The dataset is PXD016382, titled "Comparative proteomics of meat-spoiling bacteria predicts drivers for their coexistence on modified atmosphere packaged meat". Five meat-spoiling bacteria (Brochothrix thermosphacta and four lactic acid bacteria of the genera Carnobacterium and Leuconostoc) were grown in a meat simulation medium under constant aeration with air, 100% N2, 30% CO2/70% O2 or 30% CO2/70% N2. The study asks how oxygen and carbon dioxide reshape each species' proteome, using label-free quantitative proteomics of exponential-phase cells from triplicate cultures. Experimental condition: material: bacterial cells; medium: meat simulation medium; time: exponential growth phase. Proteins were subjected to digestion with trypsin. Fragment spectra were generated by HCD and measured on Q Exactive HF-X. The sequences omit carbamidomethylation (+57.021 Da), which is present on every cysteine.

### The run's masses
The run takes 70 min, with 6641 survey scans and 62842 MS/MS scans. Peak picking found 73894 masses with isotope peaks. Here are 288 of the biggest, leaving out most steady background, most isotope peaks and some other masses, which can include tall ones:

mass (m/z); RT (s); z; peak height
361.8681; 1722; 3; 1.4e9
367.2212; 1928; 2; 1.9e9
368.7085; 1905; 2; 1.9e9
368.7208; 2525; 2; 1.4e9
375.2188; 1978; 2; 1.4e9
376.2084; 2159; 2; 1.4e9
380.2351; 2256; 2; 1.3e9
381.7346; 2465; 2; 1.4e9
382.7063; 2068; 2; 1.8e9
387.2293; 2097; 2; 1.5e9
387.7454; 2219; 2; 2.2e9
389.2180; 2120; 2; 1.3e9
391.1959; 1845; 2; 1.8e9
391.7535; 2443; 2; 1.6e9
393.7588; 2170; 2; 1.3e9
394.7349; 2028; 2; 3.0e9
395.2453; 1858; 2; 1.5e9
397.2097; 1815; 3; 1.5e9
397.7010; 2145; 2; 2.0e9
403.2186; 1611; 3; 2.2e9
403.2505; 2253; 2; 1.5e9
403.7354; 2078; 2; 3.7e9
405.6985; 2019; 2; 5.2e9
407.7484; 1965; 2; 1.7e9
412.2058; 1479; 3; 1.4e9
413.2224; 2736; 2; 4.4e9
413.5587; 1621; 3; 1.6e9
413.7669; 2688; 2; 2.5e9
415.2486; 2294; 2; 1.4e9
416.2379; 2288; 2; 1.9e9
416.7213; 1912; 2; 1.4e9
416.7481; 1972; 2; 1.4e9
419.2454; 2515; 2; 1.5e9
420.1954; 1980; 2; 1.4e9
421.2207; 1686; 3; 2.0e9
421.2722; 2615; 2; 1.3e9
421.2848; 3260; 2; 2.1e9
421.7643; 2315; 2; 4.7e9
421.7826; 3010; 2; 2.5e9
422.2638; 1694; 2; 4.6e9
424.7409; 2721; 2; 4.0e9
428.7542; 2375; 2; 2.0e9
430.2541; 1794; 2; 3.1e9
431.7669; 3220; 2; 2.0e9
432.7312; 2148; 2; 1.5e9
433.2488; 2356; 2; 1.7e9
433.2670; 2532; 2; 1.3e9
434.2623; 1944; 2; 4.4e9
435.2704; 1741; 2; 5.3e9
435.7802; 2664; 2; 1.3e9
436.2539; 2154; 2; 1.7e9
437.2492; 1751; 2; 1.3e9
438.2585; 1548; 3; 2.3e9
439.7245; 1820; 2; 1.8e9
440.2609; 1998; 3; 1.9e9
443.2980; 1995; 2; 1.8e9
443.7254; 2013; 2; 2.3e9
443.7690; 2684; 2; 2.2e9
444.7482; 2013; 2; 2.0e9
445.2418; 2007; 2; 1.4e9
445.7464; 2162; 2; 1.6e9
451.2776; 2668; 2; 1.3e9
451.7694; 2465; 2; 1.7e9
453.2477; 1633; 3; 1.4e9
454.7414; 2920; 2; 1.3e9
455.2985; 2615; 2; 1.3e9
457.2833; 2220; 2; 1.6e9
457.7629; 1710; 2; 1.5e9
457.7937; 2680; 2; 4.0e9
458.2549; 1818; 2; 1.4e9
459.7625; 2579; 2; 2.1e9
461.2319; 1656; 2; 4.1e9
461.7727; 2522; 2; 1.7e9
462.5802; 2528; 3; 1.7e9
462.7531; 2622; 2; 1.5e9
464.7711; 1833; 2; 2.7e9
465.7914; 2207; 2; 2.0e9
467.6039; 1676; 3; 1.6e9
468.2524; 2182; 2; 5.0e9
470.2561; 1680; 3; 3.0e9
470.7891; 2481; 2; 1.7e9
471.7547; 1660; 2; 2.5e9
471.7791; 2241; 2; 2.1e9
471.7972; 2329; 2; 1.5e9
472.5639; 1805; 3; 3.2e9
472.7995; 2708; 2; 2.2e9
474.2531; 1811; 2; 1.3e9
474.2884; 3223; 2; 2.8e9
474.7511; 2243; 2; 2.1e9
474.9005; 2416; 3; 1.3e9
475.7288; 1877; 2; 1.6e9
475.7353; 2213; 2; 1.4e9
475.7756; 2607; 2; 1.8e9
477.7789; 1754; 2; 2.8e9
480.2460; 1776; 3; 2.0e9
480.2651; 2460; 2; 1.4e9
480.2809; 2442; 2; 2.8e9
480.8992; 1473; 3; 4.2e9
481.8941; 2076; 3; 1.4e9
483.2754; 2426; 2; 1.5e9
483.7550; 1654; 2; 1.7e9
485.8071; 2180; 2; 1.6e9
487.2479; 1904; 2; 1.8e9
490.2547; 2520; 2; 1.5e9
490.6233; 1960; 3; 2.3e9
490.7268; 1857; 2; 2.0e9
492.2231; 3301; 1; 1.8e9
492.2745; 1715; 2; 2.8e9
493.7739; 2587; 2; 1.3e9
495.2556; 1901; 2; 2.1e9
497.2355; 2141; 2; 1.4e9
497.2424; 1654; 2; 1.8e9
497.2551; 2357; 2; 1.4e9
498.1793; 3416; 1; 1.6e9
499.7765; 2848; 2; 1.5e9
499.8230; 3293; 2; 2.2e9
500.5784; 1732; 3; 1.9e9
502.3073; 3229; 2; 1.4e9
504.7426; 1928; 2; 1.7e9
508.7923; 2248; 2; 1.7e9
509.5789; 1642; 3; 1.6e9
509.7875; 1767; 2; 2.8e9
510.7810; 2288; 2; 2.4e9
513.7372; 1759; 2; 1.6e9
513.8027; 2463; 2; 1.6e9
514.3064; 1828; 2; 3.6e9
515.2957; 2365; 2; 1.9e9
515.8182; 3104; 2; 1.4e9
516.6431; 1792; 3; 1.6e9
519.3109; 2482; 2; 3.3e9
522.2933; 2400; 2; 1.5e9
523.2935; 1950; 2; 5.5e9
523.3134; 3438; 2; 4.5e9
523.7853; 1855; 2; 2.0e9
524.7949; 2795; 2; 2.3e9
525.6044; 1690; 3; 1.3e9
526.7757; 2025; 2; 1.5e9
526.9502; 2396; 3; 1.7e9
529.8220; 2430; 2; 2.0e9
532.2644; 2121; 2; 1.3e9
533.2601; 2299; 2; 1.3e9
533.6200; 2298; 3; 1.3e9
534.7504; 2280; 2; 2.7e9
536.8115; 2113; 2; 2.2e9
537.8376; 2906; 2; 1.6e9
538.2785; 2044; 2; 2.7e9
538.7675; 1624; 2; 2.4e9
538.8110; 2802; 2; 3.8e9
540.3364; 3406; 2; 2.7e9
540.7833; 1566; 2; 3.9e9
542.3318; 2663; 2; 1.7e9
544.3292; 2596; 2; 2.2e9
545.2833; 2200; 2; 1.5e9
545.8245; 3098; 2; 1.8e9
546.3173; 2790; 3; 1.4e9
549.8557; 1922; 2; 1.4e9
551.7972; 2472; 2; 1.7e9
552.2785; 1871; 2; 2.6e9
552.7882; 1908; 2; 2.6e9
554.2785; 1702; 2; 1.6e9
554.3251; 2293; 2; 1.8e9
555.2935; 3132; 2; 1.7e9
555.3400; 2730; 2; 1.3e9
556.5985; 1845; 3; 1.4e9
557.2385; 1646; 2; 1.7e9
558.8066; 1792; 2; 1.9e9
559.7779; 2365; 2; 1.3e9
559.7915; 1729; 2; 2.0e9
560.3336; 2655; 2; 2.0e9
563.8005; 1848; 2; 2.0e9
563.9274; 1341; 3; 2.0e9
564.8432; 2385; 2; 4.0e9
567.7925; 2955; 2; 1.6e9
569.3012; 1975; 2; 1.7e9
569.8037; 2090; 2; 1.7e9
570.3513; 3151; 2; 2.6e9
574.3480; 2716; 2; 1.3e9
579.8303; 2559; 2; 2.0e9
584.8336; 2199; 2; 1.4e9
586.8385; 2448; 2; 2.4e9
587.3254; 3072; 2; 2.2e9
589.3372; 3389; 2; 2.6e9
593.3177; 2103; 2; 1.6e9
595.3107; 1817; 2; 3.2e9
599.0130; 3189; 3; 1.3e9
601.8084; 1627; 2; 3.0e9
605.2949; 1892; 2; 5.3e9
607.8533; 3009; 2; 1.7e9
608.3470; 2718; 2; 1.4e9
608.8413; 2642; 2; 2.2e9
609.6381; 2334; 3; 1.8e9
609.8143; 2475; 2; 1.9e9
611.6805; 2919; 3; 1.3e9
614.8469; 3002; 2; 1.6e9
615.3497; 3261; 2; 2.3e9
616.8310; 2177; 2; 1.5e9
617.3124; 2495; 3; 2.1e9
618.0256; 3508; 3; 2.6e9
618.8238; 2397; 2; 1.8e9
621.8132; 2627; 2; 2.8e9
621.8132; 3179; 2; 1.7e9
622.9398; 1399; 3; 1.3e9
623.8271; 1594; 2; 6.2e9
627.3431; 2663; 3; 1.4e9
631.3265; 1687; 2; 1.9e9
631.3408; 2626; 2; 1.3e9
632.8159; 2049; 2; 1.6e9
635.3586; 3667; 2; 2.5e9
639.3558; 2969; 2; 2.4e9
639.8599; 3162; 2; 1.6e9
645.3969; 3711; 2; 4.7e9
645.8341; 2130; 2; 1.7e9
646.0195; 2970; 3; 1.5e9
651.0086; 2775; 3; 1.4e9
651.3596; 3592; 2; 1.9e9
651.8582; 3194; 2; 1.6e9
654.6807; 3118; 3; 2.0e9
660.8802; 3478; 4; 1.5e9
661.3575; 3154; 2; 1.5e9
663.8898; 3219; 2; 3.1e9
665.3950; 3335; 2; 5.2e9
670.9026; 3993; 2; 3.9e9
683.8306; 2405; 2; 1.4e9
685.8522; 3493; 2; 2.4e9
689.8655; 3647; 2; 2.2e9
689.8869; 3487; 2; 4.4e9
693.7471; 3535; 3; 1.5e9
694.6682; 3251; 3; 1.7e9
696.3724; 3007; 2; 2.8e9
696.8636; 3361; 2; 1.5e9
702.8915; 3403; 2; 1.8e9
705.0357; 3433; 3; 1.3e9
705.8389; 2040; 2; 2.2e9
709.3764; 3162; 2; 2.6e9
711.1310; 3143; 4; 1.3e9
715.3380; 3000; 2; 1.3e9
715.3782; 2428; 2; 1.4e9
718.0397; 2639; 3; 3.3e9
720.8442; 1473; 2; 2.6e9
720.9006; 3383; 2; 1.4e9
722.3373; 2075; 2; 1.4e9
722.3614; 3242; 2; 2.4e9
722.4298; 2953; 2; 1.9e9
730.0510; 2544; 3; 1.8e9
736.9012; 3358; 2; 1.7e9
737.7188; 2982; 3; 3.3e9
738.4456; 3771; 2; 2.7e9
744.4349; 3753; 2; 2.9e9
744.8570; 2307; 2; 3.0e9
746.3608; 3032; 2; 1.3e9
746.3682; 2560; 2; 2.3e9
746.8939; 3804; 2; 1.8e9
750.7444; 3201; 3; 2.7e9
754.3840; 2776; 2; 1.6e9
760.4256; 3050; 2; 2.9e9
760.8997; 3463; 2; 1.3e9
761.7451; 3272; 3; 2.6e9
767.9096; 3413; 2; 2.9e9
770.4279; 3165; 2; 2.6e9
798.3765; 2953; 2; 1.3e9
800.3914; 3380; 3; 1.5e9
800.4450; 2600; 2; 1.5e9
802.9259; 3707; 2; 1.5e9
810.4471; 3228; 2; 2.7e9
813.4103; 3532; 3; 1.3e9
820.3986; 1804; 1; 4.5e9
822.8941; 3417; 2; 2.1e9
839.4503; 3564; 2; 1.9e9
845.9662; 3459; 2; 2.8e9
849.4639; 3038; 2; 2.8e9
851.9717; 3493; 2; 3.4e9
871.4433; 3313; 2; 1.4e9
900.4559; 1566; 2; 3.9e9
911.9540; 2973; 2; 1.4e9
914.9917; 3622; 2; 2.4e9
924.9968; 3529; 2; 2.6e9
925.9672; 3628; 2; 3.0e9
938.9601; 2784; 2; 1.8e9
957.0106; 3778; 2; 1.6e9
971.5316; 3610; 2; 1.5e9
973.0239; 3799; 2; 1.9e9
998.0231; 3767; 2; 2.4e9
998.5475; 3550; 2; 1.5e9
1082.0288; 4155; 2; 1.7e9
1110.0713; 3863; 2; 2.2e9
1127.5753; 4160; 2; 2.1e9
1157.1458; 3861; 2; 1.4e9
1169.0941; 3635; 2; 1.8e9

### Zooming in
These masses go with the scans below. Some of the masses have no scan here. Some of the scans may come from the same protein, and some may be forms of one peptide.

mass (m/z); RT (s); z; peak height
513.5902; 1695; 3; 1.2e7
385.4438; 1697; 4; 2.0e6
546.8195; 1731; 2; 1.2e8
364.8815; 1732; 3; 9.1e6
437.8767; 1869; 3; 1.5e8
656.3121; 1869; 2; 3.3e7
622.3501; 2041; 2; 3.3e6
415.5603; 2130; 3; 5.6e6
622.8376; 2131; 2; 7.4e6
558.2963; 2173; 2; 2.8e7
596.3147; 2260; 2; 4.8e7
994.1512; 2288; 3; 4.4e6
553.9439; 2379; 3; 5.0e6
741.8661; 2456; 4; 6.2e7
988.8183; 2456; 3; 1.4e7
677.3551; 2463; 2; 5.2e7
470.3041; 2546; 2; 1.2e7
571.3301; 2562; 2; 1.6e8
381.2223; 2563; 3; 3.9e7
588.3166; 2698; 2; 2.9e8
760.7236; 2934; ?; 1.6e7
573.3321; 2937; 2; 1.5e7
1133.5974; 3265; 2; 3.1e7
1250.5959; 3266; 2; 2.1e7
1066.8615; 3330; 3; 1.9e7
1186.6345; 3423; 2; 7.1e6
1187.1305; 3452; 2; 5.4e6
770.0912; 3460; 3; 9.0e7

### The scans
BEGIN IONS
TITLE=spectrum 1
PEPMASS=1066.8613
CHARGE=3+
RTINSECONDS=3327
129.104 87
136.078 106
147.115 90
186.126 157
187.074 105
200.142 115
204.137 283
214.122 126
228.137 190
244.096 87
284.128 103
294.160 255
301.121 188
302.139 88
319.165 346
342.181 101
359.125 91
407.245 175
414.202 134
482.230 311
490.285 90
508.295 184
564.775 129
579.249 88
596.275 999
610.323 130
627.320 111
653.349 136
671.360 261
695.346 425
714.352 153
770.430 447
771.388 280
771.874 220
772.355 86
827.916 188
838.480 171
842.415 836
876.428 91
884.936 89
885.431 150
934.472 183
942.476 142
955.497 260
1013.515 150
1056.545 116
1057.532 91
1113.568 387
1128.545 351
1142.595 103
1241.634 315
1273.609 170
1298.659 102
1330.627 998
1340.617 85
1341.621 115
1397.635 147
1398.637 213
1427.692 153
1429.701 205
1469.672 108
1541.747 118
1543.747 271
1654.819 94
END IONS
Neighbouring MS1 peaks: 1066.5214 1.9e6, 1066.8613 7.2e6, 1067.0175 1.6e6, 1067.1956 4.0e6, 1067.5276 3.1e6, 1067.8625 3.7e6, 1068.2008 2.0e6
Explained peaks: y1 (147.12), y2 (204.14), y3 (319.17), y4 (482.23), y5 (596.28), y6 (695.35), y7 (842.42), y8 (955.50), y9 (1056.55), y10 (1113.57), y11 (1273.61), y12 (1330.63), y13 (1429.70), y14 (1543.75), b3 (294.16), b4 (407.25), b5 (508.30), b6 (671.36), b7 (770.43), b9 (942.48), b10 (1013.52), b11 (1128.55), b11++ (564.78), b12 (1241.63), b13 (1298.66), b14 (1427.69), b14++ (714.35), b15 (1541.75), b16 (1654.82), b16++ (827.92), b17++ (884.94), b18++ (934.47), y2-H2O (186.13), y3-NH3 (302.14), y5-NH3 (579.25), b5-H2O (490.29), b6-H2O (653.35), b17-NH3++ (876.43), a2 (129.10), DA internal (187.07), NI-CO internal (200.14), NV internal (214.12), NI internal (228.14), EN internal (244.10), NIN internal (342.18), GDAD internal (359.13), LGEN internal (414.20), imm(Y) (136.08), b17++ isotope (885.43)
Shortlist:
- VGHLTYVGDADLGENINVGCGTIFVNYDGK selected as M+1 [99%]
Source protein: Bifunctional protein GlmU (glmU, A0AAW9JRB1)

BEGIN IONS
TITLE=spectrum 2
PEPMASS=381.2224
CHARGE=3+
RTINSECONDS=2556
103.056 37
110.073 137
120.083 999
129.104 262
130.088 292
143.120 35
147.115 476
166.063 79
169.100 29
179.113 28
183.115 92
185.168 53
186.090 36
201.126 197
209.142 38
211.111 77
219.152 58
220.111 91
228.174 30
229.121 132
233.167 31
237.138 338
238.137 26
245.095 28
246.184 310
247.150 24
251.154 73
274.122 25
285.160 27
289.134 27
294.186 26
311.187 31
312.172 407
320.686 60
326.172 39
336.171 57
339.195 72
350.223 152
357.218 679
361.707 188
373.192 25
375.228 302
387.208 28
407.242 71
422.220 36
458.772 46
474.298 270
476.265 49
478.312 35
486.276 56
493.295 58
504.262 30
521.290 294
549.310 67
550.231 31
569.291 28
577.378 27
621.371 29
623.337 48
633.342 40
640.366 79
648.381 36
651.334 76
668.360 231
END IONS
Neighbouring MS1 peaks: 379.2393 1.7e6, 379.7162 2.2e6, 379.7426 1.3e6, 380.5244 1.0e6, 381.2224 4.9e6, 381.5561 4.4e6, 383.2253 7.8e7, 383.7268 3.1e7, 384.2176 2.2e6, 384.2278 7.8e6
Explained peaks: y1 (147.12), y2 (246.18), y3 (375.23), y4 (474.30), y5 (621.37), y5++ (311.19), b2 (237.14), b3 (350.22), b4 (407.24), b5 (521.29), b6 (668.36), y1-H2O (129.10), y1-NH3 (130.09), y2-H2O (228.17), y3-H2O (357.22), y3-H2O++ (179.11), b5-NH3 (504.26), b6-NH3 (651.33), b6-NH3++ (326.17), a2 (209.14), a5 (493.30), a6 (640.37), VE-CO internal (201.13), VE-H2O internal (211.11), VE internal (229.12), HL internal (251.15), LGN internal (285.16), HLGN internal (422.22), imm(H) (110.07), imm(F) (120.08)
Shortlist:
- VHLGNFVEVK [98%]
Source protein: Bifunctional protein GlmU (glmU, A0AAW9JRB1)

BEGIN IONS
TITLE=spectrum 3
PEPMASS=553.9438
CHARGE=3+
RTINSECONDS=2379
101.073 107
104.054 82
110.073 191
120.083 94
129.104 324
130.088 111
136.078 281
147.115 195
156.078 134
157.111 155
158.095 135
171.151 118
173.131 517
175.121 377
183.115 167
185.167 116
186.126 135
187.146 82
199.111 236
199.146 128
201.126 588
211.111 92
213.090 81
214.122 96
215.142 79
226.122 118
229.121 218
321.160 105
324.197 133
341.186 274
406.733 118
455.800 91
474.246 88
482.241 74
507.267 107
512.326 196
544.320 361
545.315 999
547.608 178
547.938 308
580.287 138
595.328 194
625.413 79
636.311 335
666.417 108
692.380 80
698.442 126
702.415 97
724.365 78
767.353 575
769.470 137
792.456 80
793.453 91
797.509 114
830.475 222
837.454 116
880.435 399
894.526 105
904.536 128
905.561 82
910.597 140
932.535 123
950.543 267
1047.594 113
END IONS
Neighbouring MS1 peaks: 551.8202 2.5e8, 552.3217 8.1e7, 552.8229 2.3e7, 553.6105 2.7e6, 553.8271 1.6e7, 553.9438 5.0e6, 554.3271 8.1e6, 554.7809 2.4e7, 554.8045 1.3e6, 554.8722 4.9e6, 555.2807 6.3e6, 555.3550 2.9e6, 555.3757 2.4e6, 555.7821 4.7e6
Explained peaks: nothing assigned
Shortlist: unassigned

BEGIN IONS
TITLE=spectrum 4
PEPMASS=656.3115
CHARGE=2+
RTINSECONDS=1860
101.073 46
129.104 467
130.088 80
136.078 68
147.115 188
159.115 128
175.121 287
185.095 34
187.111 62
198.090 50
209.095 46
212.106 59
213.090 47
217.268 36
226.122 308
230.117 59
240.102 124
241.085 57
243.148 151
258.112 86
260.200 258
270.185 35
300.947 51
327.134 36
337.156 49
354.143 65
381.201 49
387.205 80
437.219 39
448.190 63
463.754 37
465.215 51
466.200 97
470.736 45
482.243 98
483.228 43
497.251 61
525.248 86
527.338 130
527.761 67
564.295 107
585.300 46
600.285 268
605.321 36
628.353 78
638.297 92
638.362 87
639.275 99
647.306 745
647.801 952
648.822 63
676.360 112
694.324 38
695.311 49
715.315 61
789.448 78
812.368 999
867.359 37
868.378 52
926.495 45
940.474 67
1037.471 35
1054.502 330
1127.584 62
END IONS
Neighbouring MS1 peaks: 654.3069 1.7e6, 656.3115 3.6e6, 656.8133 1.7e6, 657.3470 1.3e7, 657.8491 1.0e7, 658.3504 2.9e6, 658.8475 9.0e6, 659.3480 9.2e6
Explained peaks: y1 (175.12), y3 (437.22), y4 (600.29), y5 (715.32), y6 (812.37), y7++ (470.74), y8 (1054.50), y8++ (527.76), b2 (258.11), b2-H2O (240.10), b2-NH3 (241.09), b3-H2O (354.14), b4-H2O (482.24), b4-NH3 (483.23), b6-H2O (694.32), b6-NH3 (695.31), a1 (101.07), a2 (230.12), prec-H2O++ (647.31), prec-NH3++ (647.80), PD-CO internal (185.10), PD internal (213.09), NK internal (243.15), imm(Y) (136.08)
Shortlist:
- QENKPDYFDR [99%]
Source protein: Bifunctional protein GlmU (glmU, A0AAW9JRB1)

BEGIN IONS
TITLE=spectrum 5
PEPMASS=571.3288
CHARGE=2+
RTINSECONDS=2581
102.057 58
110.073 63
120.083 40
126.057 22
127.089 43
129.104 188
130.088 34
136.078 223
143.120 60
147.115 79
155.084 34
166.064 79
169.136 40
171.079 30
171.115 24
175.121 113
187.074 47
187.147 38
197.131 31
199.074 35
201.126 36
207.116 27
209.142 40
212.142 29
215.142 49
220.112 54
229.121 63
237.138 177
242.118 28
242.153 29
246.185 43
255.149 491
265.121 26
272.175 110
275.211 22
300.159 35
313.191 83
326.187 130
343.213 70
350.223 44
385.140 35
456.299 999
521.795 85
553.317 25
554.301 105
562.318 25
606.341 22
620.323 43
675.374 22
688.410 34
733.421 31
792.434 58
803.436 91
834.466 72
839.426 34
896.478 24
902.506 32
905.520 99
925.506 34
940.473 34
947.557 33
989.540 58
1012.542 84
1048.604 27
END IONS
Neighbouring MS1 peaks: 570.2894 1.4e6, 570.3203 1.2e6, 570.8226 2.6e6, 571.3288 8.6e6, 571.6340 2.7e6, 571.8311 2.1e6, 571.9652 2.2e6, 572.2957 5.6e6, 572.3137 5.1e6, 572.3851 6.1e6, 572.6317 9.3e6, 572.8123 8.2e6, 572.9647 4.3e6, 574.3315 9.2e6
The same neutral mass as scan 2, in a different charge state and at about the same time. Recurring here: that scan's b2, b3, y1 and y2.
Explained peaks: y1 (147.12), y2 (246.19), y7 (792.43), y8 (905.52), y9++ (521.80), b2 (237.14), b3 (350.22), b8 (896.48), y1-H2O (129.10), y1-NH3 (130.09), a2 (209.14), prec-H2O++ (562.32), imm(E) (102.06), imm(H) (110.07), imm(F) (120.08)
Shortlist:
- VHLGNFVEVK [98%]
Source protein: Bifunctional protein GlmU (glmU, A0AAW9JRB1)
Probable co-eluting peptide: GPSVDTDALIR (2+, m/z 572.32): b2 (155.08), y1 (175.12), b3 (242.12), y6 (688.41), y7 (803.44), y8 (902.51), y9 (989.54)

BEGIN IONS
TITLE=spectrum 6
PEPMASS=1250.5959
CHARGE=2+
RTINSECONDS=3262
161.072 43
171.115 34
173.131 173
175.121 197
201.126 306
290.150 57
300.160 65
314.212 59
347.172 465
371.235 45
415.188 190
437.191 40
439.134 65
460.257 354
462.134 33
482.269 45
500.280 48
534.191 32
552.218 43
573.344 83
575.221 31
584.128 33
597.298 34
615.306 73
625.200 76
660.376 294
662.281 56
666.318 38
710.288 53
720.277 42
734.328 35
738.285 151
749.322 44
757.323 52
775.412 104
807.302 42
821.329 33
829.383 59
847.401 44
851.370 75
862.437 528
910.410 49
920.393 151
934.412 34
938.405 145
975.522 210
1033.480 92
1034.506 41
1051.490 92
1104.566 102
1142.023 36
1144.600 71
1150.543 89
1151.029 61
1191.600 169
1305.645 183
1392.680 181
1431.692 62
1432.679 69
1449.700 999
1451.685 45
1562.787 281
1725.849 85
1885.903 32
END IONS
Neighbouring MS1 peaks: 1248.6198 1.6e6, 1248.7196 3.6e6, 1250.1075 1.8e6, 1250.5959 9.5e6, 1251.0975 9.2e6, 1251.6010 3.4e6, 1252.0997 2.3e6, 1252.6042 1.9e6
Explained peaks: y1 (175.12), y2 (290.15), y3 (347.17), y4 (460.26), y5 (573.34), y6 (660.38), y8 (862.44), y9 (975.52), y10 (1104.57), y11 (1191.60), y12 (1305.65), y13 (1392.68), y14 (1449.70), y15 (1562.79), y16 (1725.85), y21++ (1150.54), b2 (201.13), b3 (314.21), b4 (371.24), b5 (500.28), b6 (615.31), b8 (938.41), b9 (1051.49), y14-H2O (1431.69), y14-NH3 (1432.68), y21-NH3++ (1142.02), b5-H2O (482.27), b6-H2O (597.30), b7-H2O (757.32), b8-H2O (920.39), b9-H2O (1033.48), a2 (173.13), a8 (910.41), IG internal (171.12), IGE internal (300.16), IGED internal (415.19), CYI internal (437.19), DCY internal (439.13), GEDC internal (462.13), DCYI internal (552.22)
Shortlist:
- TVIGEDCYIGSNSEISDSILGDR [99%]
Source protein: Bifunctional protein GlmU (glmU, A0AAW9JRB1)

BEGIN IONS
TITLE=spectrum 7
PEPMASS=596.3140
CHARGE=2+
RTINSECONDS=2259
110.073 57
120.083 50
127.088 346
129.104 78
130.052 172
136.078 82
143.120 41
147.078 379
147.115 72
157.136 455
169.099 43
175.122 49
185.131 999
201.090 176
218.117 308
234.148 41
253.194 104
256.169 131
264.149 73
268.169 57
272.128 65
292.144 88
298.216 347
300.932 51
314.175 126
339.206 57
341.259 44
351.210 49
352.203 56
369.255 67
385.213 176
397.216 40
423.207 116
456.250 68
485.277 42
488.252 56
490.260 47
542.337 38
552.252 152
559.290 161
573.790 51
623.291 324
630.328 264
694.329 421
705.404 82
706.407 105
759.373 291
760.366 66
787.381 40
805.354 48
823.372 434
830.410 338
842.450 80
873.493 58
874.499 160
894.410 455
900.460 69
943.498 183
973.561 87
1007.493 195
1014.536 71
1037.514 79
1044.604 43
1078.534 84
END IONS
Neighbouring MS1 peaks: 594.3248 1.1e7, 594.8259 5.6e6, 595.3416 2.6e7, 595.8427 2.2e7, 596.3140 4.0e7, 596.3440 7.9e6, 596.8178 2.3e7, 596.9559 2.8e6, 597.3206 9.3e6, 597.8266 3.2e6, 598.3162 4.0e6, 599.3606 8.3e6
Explained peaks: y1 (175.12), y3 (423.21), y4 (552.25), y5 (623.29), y6 (694.33), y7 (823.37), y8 (894.41), y9 (1007.49), y10 (1078.53), b2 (185.13), b3 (298.22), b4 (369.26), y4-CH4SO (488.25), y5-CH4SO (559.29), y6-CH4SO (630.33), y7-CH4SO (759.37), y7-H2O (805.35), y8-CH4SO (830.41), y9-CH4SO (943.50), y10-CH4SO (1014.54), a2 (157.14), a4 (341.26), AE internal (201.09), ALA internal (256.17), AEA internal (272.13), LAE internal (314.18), ALAE internal (385.21)
Shortlist:
- IALAEAAETM(+15.99)R [99%]
Source protein: Bifunctional protein GlmU (glmU, A0AAW9JRB1)
Probable co-eluting peptide: KQVSVYPAVAQ (2+, m/z 595.34): y1 (147.08), y2 (218.12), y5 (485.28), b5 (542.34), b6 (705.40), b8 (873.49)

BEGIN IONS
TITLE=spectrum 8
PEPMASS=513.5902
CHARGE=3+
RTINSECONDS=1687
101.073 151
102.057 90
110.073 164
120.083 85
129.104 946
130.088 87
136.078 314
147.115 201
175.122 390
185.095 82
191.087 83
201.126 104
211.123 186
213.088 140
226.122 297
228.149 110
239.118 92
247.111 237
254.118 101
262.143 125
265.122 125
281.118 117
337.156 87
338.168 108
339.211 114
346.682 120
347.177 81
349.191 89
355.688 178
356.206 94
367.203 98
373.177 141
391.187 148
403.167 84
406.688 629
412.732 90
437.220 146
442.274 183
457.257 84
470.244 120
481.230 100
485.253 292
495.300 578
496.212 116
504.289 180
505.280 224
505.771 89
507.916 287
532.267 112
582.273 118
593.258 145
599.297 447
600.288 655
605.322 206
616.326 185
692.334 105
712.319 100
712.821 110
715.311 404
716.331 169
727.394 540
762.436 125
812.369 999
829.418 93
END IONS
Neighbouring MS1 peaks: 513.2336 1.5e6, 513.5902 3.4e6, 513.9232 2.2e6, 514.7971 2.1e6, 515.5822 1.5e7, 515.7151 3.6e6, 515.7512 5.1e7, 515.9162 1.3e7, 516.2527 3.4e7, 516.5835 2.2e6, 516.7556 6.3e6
Against scan 4, this peptide measures about 227.14 Da heavier. The peaks in common include scan 4's y1, y3, y4, y5 and y6. Moved by the same mass: that scan's b2 to 485.25 (b4 here).
Explained peaks: y1 (175.12), y3 (437.22), y4 (600.29), y5 (715.31), y6 (812.37), y6++ (406.69), b2 (228.15), b3 (356.21), b4 (485.25), b5 (599.30), b6 (727.39), b7++ (412.73), b8++ (470.24), b2-NH3 (211.12), b5-NH3 (582.27), b6-NH3++ (355.69), a4 (457.26), prec-NH3+++ (507.92), PD-CO internal (185.10), PD internal (213.09), imm(Q) (101.07), imm(E) (102.06), imm(F) (120.08), imm(Y) (136.08)
Shortlist:
- ARQENKPDYFDR [99%]
Source protein: Bifunctional protein GlmU (glmU, A0AAW9JRB1)

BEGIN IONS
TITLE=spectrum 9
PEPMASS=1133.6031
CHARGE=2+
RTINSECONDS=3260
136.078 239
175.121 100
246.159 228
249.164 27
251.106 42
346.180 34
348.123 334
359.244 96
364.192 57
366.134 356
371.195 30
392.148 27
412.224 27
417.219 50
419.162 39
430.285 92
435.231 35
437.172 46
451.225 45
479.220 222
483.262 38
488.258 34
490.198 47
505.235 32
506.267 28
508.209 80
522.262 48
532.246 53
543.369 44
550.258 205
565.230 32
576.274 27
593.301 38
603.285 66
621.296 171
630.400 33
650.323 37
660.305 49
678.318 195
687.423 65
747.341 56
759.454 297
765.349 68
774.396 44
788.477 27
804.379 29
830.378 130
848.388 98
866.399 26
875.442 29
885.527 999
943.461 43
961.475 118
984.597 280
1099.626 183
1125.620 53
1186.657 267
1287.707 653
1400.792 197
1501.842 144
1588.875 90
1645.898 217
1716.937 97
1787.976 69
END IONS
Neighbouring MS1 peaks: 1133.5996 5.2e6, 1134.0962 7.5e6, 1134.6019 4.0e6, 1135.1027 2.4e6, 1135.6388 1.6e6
Explained peaks: y1 (175.12), y2 (246.16), y3 (359.24), y4 (430.29), y5 (543.37), y6 (630.40), y7 (687.42), y8 (788.48), y9 (885.53), y10 (984.60), y11 (1099.63), y12 (1186.66), y13 (1287.71), y14 (1400.79), y15 (1501.84), y16 (1588.88), y17 (1645.90), y18 (1716.94), y19 (1787.98), b3 (366.13), b4 (479.22), b5 (550.26), b6 (621.30), b7 (678.32), b8 (765.35), b9 (866.40), b3-H2O (348.12), b5-H2O (532.25), b6-H2O (603.29), b7-H2O (660.31), b8-H2O (747.34), b9-H2O (848.39), b10-H2O (961.48), a4 (451.23), a5 (522.26), a6 (593.30), a7 (650.32), SY internal (251.11), SYI-H2O internal (346.18), SYI internal (364.19), SYIA internal (435.23), imm(Y) (136.08)
Shortlist:
- DSYIAAGSTITSDVPTGSLAIAR [99%]
Source protein: Bifunctional protein GlmU (glmU, A0AAW9JRB1)

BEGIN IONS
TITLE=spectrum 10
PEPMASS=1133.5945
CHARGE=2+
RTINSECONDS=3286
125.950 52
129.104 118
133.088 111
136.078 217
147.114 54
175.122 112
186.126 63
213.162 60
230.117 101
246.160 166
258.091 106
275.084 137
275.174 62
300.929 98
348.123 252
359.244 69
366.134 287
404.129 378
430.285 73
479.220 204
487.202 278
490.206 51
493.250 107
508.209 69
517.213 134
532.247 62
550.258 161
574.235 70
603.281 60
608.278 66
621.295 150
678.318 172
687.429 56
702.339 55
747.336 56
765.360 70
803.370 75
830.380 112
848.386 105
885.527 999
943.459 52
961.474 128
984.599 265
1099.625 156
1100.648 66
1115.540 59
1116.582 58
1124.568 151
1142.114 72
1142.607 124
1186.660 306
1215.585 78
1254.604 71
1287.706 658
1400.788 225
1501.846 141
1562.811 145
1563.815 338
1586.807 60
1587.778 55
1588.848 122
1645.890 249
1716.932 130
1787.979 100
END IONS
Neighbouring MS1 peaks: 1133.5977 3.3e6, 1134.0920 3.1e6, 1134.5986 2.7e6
Same precursor as scan 9 and at about the same time. The peaks in common include scan 9's y11, y12, y13, y14, y15, y17, y18 and y19.
Explained peaks: y1 (175.12), y2 (246.16), y3 (359.24), y4 (430.29), y7 (687.43), y9 (885.53), y10 (984.60), y11 (1099.63), y12 (1186.66), y13 (1287.71), y14 (1400.79), y15 (1501.85), y17 (1645.89), y18 (1716.93), y19 (1787.98), b3 (366.13), b4 (479.22), b5 (550.26), b6 (621.30), b7 (678.32), b3-H2O (348.12), b5-H2O (532.25), b6-H2O (603.28), b8-H2O (747.34), b9-H2O (848.39), b10-H2O (961.47), imm(Y) (136.08)
Shortlist:
- DSYIAAGSTITSDVPTGSLAIAR [99%]
Source protein: Bifunctional protein GlmU (glmU, A0AAW9JRB1)

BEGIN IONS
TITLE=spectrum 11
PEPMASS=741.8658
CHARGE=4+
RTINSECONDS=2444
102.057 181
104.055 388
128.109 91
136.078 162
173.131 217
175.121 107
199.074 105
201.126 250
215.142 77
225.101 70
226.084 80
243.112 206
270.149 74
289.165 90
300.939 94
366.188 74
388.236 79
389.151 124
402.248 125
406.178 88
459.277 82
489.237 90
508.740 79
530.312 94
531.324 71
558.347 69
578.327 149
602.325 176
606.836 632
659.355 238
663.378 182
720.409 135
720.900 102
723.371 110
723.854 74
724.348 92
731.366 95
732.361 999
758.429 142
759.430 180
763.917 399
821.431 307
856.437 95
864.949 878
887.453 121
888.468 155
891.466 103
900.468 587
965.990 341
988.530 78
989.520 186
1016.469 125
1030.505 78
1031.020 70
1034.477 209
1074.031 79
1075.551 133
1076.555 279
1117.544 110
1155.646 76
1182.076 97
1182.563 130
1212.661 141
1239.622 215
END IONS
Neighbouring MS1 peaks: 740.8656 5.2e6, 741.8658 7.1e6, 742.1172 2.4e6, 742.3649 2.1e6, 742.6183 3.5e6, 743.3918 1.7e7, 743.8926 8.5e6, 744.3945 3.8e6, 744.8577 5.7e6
Explained peaks: y5 (558.35), y10 (1155.65), y10++ (578.33), y11 (1212.66), y11++ (606.84), y12++ (663.38), y14++ (763.92), y15++ (821.43), y16++ (864.95), y17++ (900.47), y18++ (965.99), y19++ (1030.51), y20++ (1074.03), y21++ (1117.54), y22++ (1182.08), b2 (201.13), b5 (489.24), b6 (602.33), b7 (731.37), b10 (1034.48), y16-NH3++ (856.44), y17-H2O++ (891.47), b3-H2O (270.15), b10-H2O (1016.47), a2 (173.13), SH internal (225.10), imm(E) (102.06), imm(M) (104.06), imm(Y) (136.08)
Shortlist:
- VTSSNIESSEMASDSNIGPYSHLRPASK [99%]
Source protein: Bifunctional protein GlmU (glmU, A0AAW9JRB1)

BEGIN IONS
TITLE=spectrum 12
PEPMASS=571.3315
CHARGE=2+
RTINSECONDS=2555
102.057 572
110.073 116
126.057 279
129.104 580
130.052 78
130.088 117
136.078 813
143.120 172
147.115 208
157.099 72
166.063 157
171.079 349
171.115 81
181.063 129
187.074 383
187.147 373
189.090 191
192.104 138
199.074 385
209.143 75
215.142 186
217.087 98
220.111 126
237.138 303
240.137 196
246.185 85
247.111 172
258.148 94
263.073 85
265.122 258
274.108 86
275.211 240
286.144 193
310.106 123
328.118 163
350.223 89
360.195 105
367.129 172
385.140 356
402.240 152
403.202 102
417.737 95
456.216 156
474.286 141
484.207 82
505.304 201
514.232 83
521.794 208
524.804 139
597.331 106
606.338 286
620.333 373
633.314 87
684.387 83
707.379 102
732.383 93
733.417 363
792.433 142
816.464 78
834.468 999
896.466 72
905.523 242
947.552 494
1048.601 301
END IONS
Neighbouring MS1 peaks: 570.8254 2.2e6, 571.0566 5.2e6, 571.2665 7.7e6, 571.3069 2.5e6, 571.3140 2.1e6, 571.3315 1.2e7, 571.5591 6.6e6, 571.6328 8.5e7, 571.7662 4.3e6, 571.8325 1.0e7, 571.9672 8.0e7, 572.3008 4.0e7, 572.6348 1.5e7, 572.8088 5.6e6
The same neutral mass as scan 2, at another charge and at about the same time. Shared peaks include scan 2's b2, b3, y1 and y2.
Explained peaks: y1 (147.12), y2 (246.19), y7 (792.43), y8 (905.52), y9++ (521.79), b2 (237.14), b3 (350.22), b8 (896.47), y1-H2O (129.10), y1-NH3 (130.09), a2 (209.14), imm(E) (102.06), imm(H) (110.07)
Shortlist:
- VHLGNFVEVK [90%]
Source protein: Bifunctional protein GlmU (glmU, A0AAW9JRB1)
Probable co-eluting peptide: ESEGVYTITLDTEKK (3+, m/z 571.63): b2 (217.09), y2 (275.21), y4 (505.30), y5 (620.33), y6 (733.42), y7 (834.47), y8 (947.55), y9 (1048.60)

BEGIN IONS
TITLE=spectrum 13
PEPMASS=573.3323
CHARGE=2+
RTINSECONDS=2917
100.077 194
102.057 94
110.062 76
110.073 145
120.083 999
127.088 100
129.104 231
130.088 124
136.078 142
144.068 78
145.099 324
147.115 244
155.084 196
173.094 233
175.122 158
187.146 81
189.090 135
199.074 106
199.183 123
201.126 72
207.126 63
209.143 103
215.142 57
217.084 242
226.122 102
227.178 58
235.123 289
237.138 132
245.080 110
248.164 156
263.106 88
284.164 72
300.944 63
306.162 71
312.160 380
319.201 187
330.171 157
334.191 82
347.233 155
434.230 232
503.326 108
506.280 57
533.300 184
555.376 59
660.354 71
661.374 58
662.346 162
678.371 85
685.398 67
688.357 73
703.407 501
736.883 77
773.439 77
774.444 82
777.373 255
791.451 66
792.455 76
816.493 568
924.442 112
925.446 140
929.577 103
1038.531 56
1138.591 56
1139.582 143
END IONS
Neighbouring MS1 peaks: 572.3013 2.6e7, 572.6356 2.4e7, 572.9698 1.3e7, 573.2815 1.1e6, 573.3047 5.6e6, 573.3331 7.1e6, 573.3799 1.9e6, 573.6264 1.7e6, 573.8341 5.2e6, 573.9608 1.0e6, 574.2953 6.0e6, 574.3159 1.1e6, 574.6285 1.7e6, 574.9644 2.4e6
Explained peaks: y1 (147.12), y3 (347.23), y5 (503.33), y7 (703.41), y8 (816.49), y9 (929.58), b2 (217.08), b3 (330.17), y1-H2O (129.10), y1-NH3 (130.09), y7-H2O (685.40), b2-H2O (199.07), b3-H2O (312.16), a2 (189.09), imm(E) (102.06)
Shortlist:
- DTIIEAGVSLK [99%]
Source protein: Bifunctional protein GlmU (glmU, A0AAW9JRB1)
Probable co-eluting peptide: ATAPHVTLFDEVDATK (3+, m/z 572.30): b2 (173.09), y2 (248.16), y3 (319.20), y4 (434.23), y5 (533.30), y6 (662.35), y7 (777.37), b8 (791.45), y8 (924.44)

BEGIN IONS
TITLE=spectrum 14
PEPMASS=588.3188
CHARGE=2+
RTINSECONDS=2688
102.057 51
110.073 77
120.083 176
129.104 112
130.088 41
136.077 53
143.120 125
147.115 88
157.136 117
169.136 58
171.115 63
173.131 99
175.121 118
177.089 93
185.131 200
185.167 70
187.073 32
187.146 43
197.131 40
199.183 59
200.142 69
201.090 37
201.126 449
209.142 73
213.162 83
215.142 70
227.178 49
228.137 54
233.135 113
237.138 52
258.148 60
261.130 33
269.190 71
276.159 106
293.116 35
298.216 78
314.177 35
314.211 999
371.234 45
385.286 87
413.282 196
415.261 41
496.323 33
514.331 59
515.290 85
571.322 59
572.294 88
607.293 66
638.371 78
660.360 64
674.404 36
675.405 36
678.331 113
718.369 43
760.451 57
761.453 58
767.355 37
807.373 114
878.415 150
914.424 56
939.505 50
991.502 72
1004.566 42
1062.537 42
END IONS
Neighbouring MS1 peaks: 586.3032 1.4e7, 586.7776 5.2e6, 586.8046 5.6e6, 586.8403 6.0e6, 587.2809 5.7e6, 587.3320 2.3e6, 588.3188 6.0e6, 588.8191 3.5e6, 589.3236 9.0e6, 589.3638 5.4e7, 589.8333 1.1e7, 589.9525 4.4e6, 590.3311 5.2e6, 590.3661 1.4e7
Relative to scan 7, the neutral mass is about 15.99 Da lighter. Recurring here: scan 7's b2, b3 and y1. Shifted by that mass: scan 7's y5 to 607.29, y6 to 678.33, y7 to 807.37, y8 to 878.42, y9 to 991.50.
Explained peaks: y1 (175.12), y5 (607.29), y6 (678.33), y7 (807.37), y8 (878.42), y9 (991.50), y10 (1062.54), b2 (185.13), b3 (298.22), a2 (157.14), imm(E) (102.06)
Shortlist:
- IALAEAAETMR [99%]
Source protein: Bifunctional protein GlmU (glmU, A0AAW9JRB1)

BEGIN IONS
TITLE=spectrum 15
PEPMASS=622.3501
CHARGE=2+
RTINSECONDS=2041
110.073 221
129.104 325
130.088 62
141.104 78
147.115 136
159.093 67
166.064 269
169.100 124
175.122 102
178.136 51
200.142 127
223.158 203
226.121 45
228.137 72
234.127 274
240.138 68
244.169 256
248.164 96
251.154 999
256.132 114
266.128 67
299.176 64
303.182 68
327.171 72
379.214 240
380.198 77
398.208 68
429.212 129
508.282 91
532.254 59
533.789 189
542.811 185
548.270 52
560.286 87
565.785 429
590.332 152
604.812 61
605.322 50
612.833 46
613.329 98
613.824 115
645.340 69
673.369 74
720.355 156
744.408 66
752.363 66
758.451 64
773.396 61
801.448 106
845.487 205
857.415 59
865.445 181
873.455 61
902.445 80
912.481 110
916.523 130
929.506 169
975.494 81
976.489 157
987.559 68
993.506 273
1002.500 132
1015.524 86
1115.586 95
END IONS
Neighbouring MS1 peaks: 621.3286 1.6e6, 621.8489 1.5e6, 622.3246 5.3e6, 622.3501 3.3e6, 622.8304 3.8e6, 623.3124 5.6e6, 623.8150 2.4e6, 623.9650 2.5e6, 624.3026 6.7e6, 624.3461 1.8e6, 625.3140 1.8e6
Explained peaks: y1 (175.12), y5 (560.29), y6 (673.37), y7 (744.41), y8 (873.46), y9 (1002.50), y10 (1115.59)
Shortlist:
- KLEEALGVNDR [90%]
Source protein: Bifunctional protein GlmU (glmU, A0AAW9JRB1)
Probable co-eluting peptide: TGPAASTSVQVPK (2+, m/z 621.84): y1 (147.12), y2 (244.17), b3 (256.13), b4 (327.17), b5 (398.21), y7 (758.45), y8 (845.49), y9 (916.52), y10 (987.56)

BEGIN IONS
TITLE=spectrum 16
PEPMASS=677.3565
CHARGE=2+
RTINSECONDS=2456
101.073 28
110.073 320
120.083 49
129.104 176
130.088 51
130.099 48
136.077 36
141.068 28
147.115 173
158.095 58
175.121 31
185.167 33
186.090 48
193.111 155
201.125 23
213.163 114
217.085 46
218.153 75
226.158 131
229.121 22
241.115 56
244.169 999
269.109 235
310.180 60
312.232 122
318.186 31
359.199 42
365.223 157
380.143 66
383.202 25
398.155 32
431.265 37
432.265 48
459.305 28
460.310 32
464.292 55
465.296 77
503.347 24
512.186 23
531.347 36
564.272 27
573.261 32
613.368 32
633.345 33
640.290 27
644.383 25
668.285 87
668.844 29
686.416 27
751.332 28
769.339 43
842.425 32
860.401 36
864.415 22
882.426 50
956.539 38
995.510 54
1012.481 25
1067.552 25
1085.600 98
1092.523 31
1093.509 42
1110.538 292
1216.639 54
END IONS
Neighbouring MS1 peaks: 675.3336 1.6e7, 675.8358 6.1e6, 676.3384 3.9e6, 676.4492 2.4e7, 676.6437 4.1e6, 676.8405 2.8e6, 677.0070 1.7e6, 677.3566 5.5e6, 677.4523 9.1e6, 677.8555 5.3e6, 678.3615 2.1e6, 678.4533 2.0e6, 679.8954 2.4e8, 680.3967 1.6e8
Explained peaks: y1 (147.12), y2 (244.17), y3 (359.20), y6 (686.42), y10 (1085.60), y11 (1216.64), b2 (269.11), b3 (398.16), b6 (668.29), b7 (769.34), b8 (882.43), b9 (995.51), b10 (1110.54), y1-H2O (129.10), y1-NH3 (130.09), y2-H2O (226.16), b3-H2O (380.14), b7-H2O (751.33), b8-H2O (864.42), b10-H2O (1092.52), b10-NH3 (1093.51), a2 (241.12), prec-NH3++ (668.84), VT internal (201.13), LD internal (229.12), imm(H) (110.07)
Shortlist:
- HMENGVTLLDPK [99%]
Source protein: Bifunctional protein GlmU (glmU, A0AAW9JRB1)

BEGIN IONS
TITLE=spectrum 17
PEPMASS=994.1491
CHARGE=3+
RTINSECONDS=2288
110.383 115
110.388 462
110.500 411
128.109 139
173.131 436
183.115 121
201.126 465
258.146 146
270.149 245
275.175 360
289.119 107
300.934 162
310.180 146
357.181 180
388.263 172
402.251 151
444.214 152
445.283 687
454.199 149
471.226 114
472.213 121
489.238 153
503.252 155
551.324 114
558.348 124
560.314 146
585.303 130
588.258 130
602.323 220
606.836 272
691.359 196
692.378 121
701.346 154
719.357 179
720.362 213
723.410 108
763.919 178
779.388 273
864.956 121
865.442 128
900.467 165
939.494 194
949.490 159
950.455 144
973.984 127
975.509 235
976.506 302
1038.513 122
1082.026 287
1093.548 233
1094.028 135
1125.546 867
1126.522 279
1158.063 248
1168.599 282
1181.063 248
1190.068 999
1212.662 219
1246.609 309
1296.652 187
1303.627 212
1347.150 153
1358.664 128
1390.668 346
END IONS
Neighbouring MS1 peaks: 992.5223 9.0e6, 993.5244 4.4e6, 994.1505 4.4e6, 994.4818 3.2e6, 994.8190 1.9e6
Against scan 11, this peptide measures about 15.99 Da heavier. Shared peaks include scan 11's b5, b6, y5, y11, y11++, y14++, y16++ and y17++. Shifted by that mass, divided by the ion's charge: that scan's y18++ to 973.98, y19++ to 1038.51, y20++ to 1082.03, y21++ to 1125.55, y22++ to 1190.07.
Explained peaks: y5 (558.35), y11 (1212.66), y11++ (606.84), y14++ (763.92), y16++ (864.96), y17++ (900.47), y18++ (973.98), y19++ (1038.51), y20++ (1082.03), y21++ (1125.55), y22++ (1190.07), y23++ (1246.61), y24++ (1303.63), y25++ (1347.15), y26++ (1390.67), b2 (201.13), b5 (489.24), b6 (602.32), y21-CH4SO++ (1093.55), y22-CH4SO++ (1158.06), y22-H2O++ (1181.06), y26-CH4SO++ (1358.66), b2-H2O (183.12), b3-H2O (270.15), b4-H2O (357.18), b5-H2O (471.23), b5-NH3 (472.21), b6-NH3 (585.30), a2 (173.13), SSN internal (289.12), SNIE internal (444.21)
Shortlist:
- VTSSNIESSEM(+15.99)ASDSNIGPYSHLRPASK [90%]
Source protein: Bifunctional protein GlmU (glmU, A0AAW9JRB1)

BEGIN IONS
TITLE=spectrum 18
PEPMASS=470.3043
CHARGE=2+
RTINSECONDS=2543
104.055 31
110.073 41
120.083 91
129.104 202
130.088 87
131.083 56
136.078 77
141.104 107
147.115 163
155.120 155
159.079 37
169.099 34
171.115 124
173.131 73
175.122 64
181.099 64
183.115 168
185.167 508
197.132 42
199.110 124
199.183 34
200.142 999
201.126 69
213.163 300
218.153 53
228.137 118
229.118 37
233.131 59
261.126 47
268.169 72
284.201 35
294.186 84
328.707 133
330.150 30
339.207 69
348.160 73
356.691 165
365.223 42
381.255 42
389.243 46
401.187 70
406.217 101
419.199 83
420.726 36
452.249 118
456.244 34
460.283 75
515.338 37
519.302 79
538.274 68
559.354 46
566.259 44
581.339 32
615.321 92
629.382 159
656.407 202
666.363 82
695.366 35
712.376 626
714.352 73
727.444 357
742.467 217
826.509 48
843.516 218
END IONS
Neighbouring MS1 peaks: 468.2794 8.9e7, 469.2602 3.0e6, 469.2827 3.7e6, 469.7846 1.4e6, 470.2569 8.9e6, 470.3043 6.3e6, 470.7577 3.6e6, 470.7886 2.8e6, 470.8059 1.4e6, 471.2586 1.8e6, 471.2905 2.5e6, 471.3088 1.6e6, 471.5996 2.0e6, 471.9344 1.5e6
Explained peaks: y1 (147.12), y3 (389.24), y4 (460.28), y5 (559.35), y6 (656.41), y6++ (328.71), y7 (727.44), y8 (826.51), b2 (213.16), b3 (284.20), b4 (381.26), y1-H2O (129.10), y1-NH3 (130.09), a2 (185.17), VAP internal (268.17), APVA internal (339.21)
Shortlist:
- LVAPVAIEK [99%]
Source protein: Bifunctional protein GlmU (glmU, A0AAW9JRB1)

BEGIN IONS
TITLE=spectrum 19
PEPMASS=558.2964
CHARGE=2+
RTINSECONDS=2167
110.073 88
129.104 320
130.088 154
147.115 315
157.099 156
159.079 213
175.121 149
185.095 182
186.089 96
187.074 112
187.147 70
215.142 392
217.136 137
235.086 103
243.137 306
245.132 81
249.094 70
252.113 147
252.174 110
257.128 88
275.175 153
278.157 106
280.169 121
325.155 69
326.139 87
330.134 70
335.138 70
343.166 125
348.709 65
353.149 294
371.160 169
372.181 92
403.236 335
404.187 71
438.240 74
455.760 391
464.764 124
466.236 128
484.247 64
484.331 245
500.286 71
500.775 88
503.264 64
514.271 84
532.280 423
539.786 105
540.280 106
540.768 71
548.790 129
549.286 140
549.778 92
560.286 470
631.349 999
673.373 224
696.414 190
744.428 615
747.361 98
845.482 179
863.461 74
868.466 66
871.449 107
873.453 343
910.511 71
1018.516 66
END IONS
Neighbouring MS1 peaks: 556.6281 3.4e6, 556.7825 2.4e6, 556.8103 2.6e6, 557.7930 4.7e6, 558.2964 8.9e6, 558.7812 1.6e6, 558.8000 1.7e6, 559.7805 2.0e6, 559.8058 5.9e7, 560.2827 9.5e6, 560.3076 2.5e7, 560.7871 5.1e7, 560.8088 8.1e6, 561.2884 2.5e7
Compared with scan 15, the neutral mass is about 128.11 Da lighter. Recurring here: that scan's y1, y5, y6 and y8.
Explained peaks: y1 (175.12), y4 (503.26), y5 (560.29), y6 (673.37), y8 (873.45), b2 (243.14), b3 (372.18), a2 (215.14), prec-H2O++ (549.29), prec-NH3++ (549.78), EEA internal (330.13)
Shortlist:
- LEEALGVNDR [99%]
Source protein: Bifunctional protein GlmU (glmU, A0AAW9JRB1)

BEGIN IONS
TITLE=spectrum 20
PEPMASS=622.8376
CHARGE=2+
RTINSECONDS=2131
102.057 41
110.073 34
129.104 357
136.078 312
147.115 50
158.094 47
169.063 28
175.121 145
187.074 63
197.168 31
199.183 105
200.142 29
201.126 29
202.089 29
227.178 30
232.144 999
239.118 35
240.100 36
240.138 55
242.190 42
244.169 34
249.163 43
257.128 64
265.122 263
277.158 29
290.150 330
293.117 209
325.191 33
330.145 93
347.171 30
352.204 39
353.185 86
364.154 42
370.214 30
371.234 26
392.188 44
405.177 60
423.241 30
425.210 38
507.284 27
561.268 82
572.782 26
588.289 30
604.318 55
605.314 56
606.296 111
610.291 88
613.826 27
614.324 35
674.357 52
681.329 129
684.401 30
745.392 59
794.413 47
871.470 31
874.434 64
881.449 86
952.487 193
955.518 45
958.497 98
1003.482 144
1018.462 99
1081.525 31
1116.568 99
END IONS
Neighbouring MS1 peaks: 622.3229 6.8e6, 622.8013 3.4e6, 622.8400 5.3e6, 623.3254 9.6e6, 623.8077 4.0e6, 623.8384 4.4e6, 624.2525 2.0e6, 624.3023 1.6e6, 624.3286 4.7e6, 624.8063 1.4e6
Against scan 15, the neutral mass is about 0.97 Da heavier. The peaks in common include that scan's y1. Shifted by that mass: that scan's y5 to 561.27, y6 to 674.36, y7 to 745.39, y8 to 874.43, y9 to 1003.48.
Explained peaks: y1 (175.12), y2 (290.15), y3 (405.18), y5 (561.27), y6 (674.36), y7 (745.39), y8 (874.43), y9 (1003.48), y10 (1116.57), b2 (242.19), b3 (371.23), b6 (684.40), b9 (955.52), y1-NH3 (158.09), b5-H2O++ (277.16), prec-H2O++ (613.83), prec-NH3++ (614.32), imm(E) (102.06)
Shortlist:
- KLEEALGVN(+0.98)DR [99%]
Source protein: Bifunctional protein GlmU (glmU, A0AAW9JRB1)

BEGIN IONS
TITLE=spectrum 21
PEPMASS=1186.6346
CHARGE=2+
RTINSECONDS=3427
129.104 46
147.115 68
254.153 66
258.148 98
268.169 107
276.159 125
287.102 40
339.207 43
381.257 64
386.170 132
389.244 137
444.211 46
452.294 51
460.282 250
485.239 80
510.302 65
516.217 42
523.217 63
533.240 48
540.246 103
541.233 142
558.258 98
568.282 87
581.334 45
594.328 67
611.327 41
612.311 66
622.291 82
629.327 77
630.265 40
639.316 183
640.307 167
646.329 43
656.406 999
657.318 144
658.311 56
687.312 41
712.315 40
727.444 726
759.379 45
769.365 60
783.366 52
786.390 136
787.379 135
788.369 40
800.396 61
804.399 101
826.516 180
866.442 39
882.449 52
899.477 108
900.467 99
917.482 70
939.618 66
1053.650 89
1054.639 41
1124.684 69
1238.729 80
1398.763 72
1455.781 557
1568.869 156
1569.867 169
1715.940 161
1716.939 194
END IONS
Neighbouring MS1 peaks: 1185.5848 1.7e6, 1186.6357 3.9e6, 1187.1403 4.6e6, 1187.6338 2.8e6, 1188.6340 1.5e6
Against scan 18, the neutral mass is about 1432.66 Da heavier. Recurring here: that scan's y1, y3, y4, y6, y7 and y8.
Explained peaks: y1 (147.12), y2 (276.16), y3 (389.24), y4 (460.28), y6 (656.41), y7 (727.44), y8 (826.52), y10 (1053.65), y11 (1124.68), y12 (1238.73), y13 (1398.76), y14 (1455.78), y15 (1568.87), y16 (1715.94), b5 (444.21), b6 (558.26), b8 (804.40), b9 (917.48), y1-H2O (129.10), y2-H2O (258.15), b3-H2O (254.15), b6-H2O (540.25), b6-NH3 (541.23), b7-H2O (639.32), b7-NH3 (640.31), b8-H2O (786.39), b8-NH3 (787.38), b9-H2O (899.48), b9-NH3 (900.47), VAP internal (268.17), GDN internal (287.10), APVA internal (339.21), LVAP internal (381.26), VGDN internal (386.17), PVAIE internal (510.30), y15 isotope (1569.87), y16 isotope (1716.94)
Shortlist:
- ATVGDNVFIGCNANLVAPVAIEK [99%]
Source protein: Bifunctional protein GlmU (glmU, A0AAW9JRB1)

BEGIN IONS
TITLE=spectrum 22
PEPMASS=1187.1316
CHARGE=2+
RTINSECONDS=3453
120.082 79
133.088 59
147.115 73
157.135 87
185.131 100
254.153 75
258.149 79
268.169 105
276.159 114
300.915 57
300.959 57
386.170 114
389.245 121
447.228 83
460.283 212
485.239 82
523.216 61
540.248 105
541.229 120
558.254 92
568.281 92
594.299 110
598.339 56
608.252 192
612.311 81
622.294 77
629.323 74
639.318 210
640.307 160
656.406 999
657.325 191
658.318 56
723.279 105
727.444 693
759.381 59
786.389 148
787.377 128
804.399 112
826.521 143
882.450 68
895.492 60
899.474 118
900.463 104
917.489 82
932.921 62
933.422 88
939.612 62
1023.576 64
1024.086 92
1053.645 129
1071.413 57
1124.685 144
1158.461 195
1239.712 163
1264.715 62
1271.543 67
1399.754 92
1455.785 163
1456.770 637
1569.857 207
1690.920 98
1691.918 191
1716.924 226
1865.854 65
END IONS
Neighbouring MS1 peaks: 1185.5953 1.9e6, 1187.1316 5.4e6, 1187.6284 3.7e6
Against scan 21, the neutral mass is about 0.99 Da heavier. Recurring here: that scan's y2, y3, y4, y6, y7, y8, y10 and y11. Shifted by that mass: scan 21's y12 to 1239.71, y13 to 1399.75, y14 to 1456.77, y15 to 1569.86, y16 to 1716.92.
Explained peaks: y1 (147.12), y2 (276.16), y3 (389.25), y4 (460.28), y6 (656.41), y7 (727.44), y8 (826.52), y10 (1053.65), y11 (1124.69), y12 (1239.71), y13 (1399.75), y14 (1456.77), y15 (1569.86), y16 (1716.92), b6 (558.25), b7 (657.33), b8 (804.40), b9 (917.49), y2-H2O (258.15), b3-H2O (254.15), b6-H2O (540.25), b6-NH3 (541.23), b7-H2O (639.32), b7-NH3 (640.31), b8-H2O (786.39), b8-NH3 (787.38), b9-H2O (899.47), b9-NH3 (900.46), AI-CO internal (157.14), AI internal (185.13), VAP internal (268.17), VGDN internal (386.17), imm(F) (120.08)
Shortlist:
- ATVGDNVFIGCN(+0.98)ANLVAPVAIEK [99%]
Source protein: Bifunctional protein GlmU (glmU, A0AAW9JRB1)

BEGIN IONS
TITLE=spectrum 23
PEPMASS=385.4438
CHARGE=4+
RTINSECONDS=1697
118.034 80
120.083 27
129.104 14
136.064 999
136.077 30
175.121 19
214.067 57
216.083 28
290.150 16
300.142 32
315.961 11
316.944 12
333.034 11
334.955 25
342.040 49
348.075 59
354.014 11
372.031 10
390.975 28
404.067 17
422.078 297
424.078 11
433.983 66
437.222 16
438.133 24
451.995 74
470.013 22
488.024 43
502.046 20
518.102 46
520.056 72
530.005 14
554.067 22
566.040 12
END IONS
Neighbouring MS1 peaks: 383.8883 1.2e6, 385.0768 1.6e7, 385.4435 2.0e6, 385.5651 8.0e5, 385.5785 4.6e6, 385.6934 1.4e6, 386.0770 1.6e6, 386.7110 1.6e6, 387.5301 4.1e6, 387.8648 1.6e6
Explained peaks: y1 (175.12), y2 (290.15), y3 (437.22), imm(F) (120.08), imm(Y) (136.08)
Shortlist:
- ARQENKPDYFDR [90%]
Source protein: Bifunctional protein GlmU (glmU, A0AAW9JRB1)

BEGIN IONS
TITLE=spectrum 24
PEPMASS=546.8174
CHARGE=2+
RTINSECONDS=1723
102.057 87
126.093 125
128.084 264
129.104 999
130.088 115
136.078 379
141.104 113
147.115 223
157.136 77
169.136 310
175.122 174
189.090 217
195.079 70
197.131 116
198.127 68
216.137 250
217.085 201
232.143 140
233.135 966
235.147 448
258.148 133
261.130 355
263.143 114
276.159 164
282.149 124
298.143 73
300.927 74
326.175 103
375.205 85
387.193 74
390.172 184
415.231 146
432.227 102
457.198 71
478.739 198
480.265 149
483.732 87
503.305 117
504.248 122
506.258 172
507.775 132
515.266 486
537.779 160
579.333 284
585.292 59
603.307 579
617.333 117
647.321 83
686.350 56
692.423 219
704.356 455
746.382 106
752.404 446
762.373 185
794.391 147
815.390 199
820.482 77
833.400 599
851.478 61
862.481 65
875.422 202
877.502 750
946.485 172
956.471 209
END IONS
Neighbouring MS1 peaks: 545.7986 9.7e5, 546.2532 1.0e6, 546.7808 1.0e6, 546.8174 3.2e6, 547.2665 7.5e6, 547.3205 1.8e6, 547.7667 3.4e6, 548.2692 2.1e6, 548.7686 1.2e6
Explained peaks: y1 (175.12), y4 (480.27), y5 (579.33), y6 (692.42), y7 (820.48), y8 (877.50), y9++ (503.31), b2 (216.14), b2-H2O (198.13), imm(Y) (136.08)
Shortlist:
- SKGQIVAAYR [99%]
Source protein: Bifunctional protein GlmU (glmU, A0AAW9JRB1)
Probable co-eluting peptide: M(+15.99)LETPTEEK (2+, m/z 547.27): y1 (147.12), b2 (261.13), y2 (276.16), y4 (506.26), y5 (603.31), y6 (704.36), y7 (833.40), y8 (946.49)

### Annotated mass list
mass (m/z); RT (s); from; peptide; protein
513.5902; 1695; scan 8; ARQENKPDYFDR; glmU
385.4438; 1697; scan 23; ARQENKPDYFDR; glmU
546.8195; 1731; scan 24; SKGQIVAAYR; glmU
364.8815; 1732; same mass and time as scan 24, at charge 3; SKGQIVAAYR; glmU
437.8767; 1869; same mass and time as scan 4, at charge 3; QENKPDYFDR; glmU
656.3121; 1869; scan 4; QENKPDYFDR; glmU
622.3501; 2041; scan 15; KLEEALGVNDR; glmU
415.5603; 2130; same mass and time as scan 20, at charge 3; KLEEALGVN(+0.98)DR; glmU
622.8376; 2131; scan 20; KLEEALGVN(+0.98)DR; glmU
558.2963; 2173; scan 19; LEEALGVNDR; glmU
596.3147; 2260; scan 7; IALAEAAETM(+15.99)R; glmU
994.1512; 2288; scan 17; VTSSNIESSEM(+15.99)ASDSNIGPYSHLRPASK; glmU
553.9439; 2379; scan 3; unknown; -
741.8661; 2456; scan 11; VTSSNIESSEMASDSNIGPYSHLRPASK; glmU
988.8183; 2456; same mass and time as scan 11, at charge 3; VTSSNIESSEMASDSNIGPYSHLRPASK; glmU
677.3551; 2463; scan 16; HMENGVTLLDPK; glmU
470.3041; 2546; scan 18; LVAPVAIEK; glmU
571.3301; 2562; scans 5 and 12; VHLGNFVEVK; glmU
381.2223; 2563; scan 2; VHLGNFVEVK; glmU
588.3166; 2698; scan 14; IALAEAAETMR; glmU
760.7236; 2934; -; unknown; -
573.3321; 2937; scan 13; DTIIEAGVSLK; glmU
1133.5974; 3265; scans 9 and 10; DSYIAAGSTITSDVPTGSLAIAR; glmU
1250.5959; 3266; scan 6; TVIGEDCYIGSNSEISDSILGDR; glmU
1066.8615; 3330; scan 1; VGHLTYVGDADLGENINVGCGTIFVNYDGK selected as M+1; glmU
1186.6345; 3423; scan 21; ATVGDNVFIGCNANLVAPVAIEK; glmU
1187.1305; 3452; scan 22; ATVGDNVFIGCN(+0.98)ANLVAPVAIEK; glmU
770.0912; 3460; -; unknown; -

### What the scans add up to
- Scans 1, 2, 4, 5, 6, 7, 8, 9, 10, 11, 12, 13, 14, 15, 16, 17, 18, 19, 20, 21, 22, 23 and 24: 15 peptides of Bifunctional protein GlmU (glmU, A0AAW9JRB1). These scans cover residues 208-217, 220-241, 248-259, 272-282, 285-307, 310-337, 342-351, 361-390 and 395-452 of its 455 residues.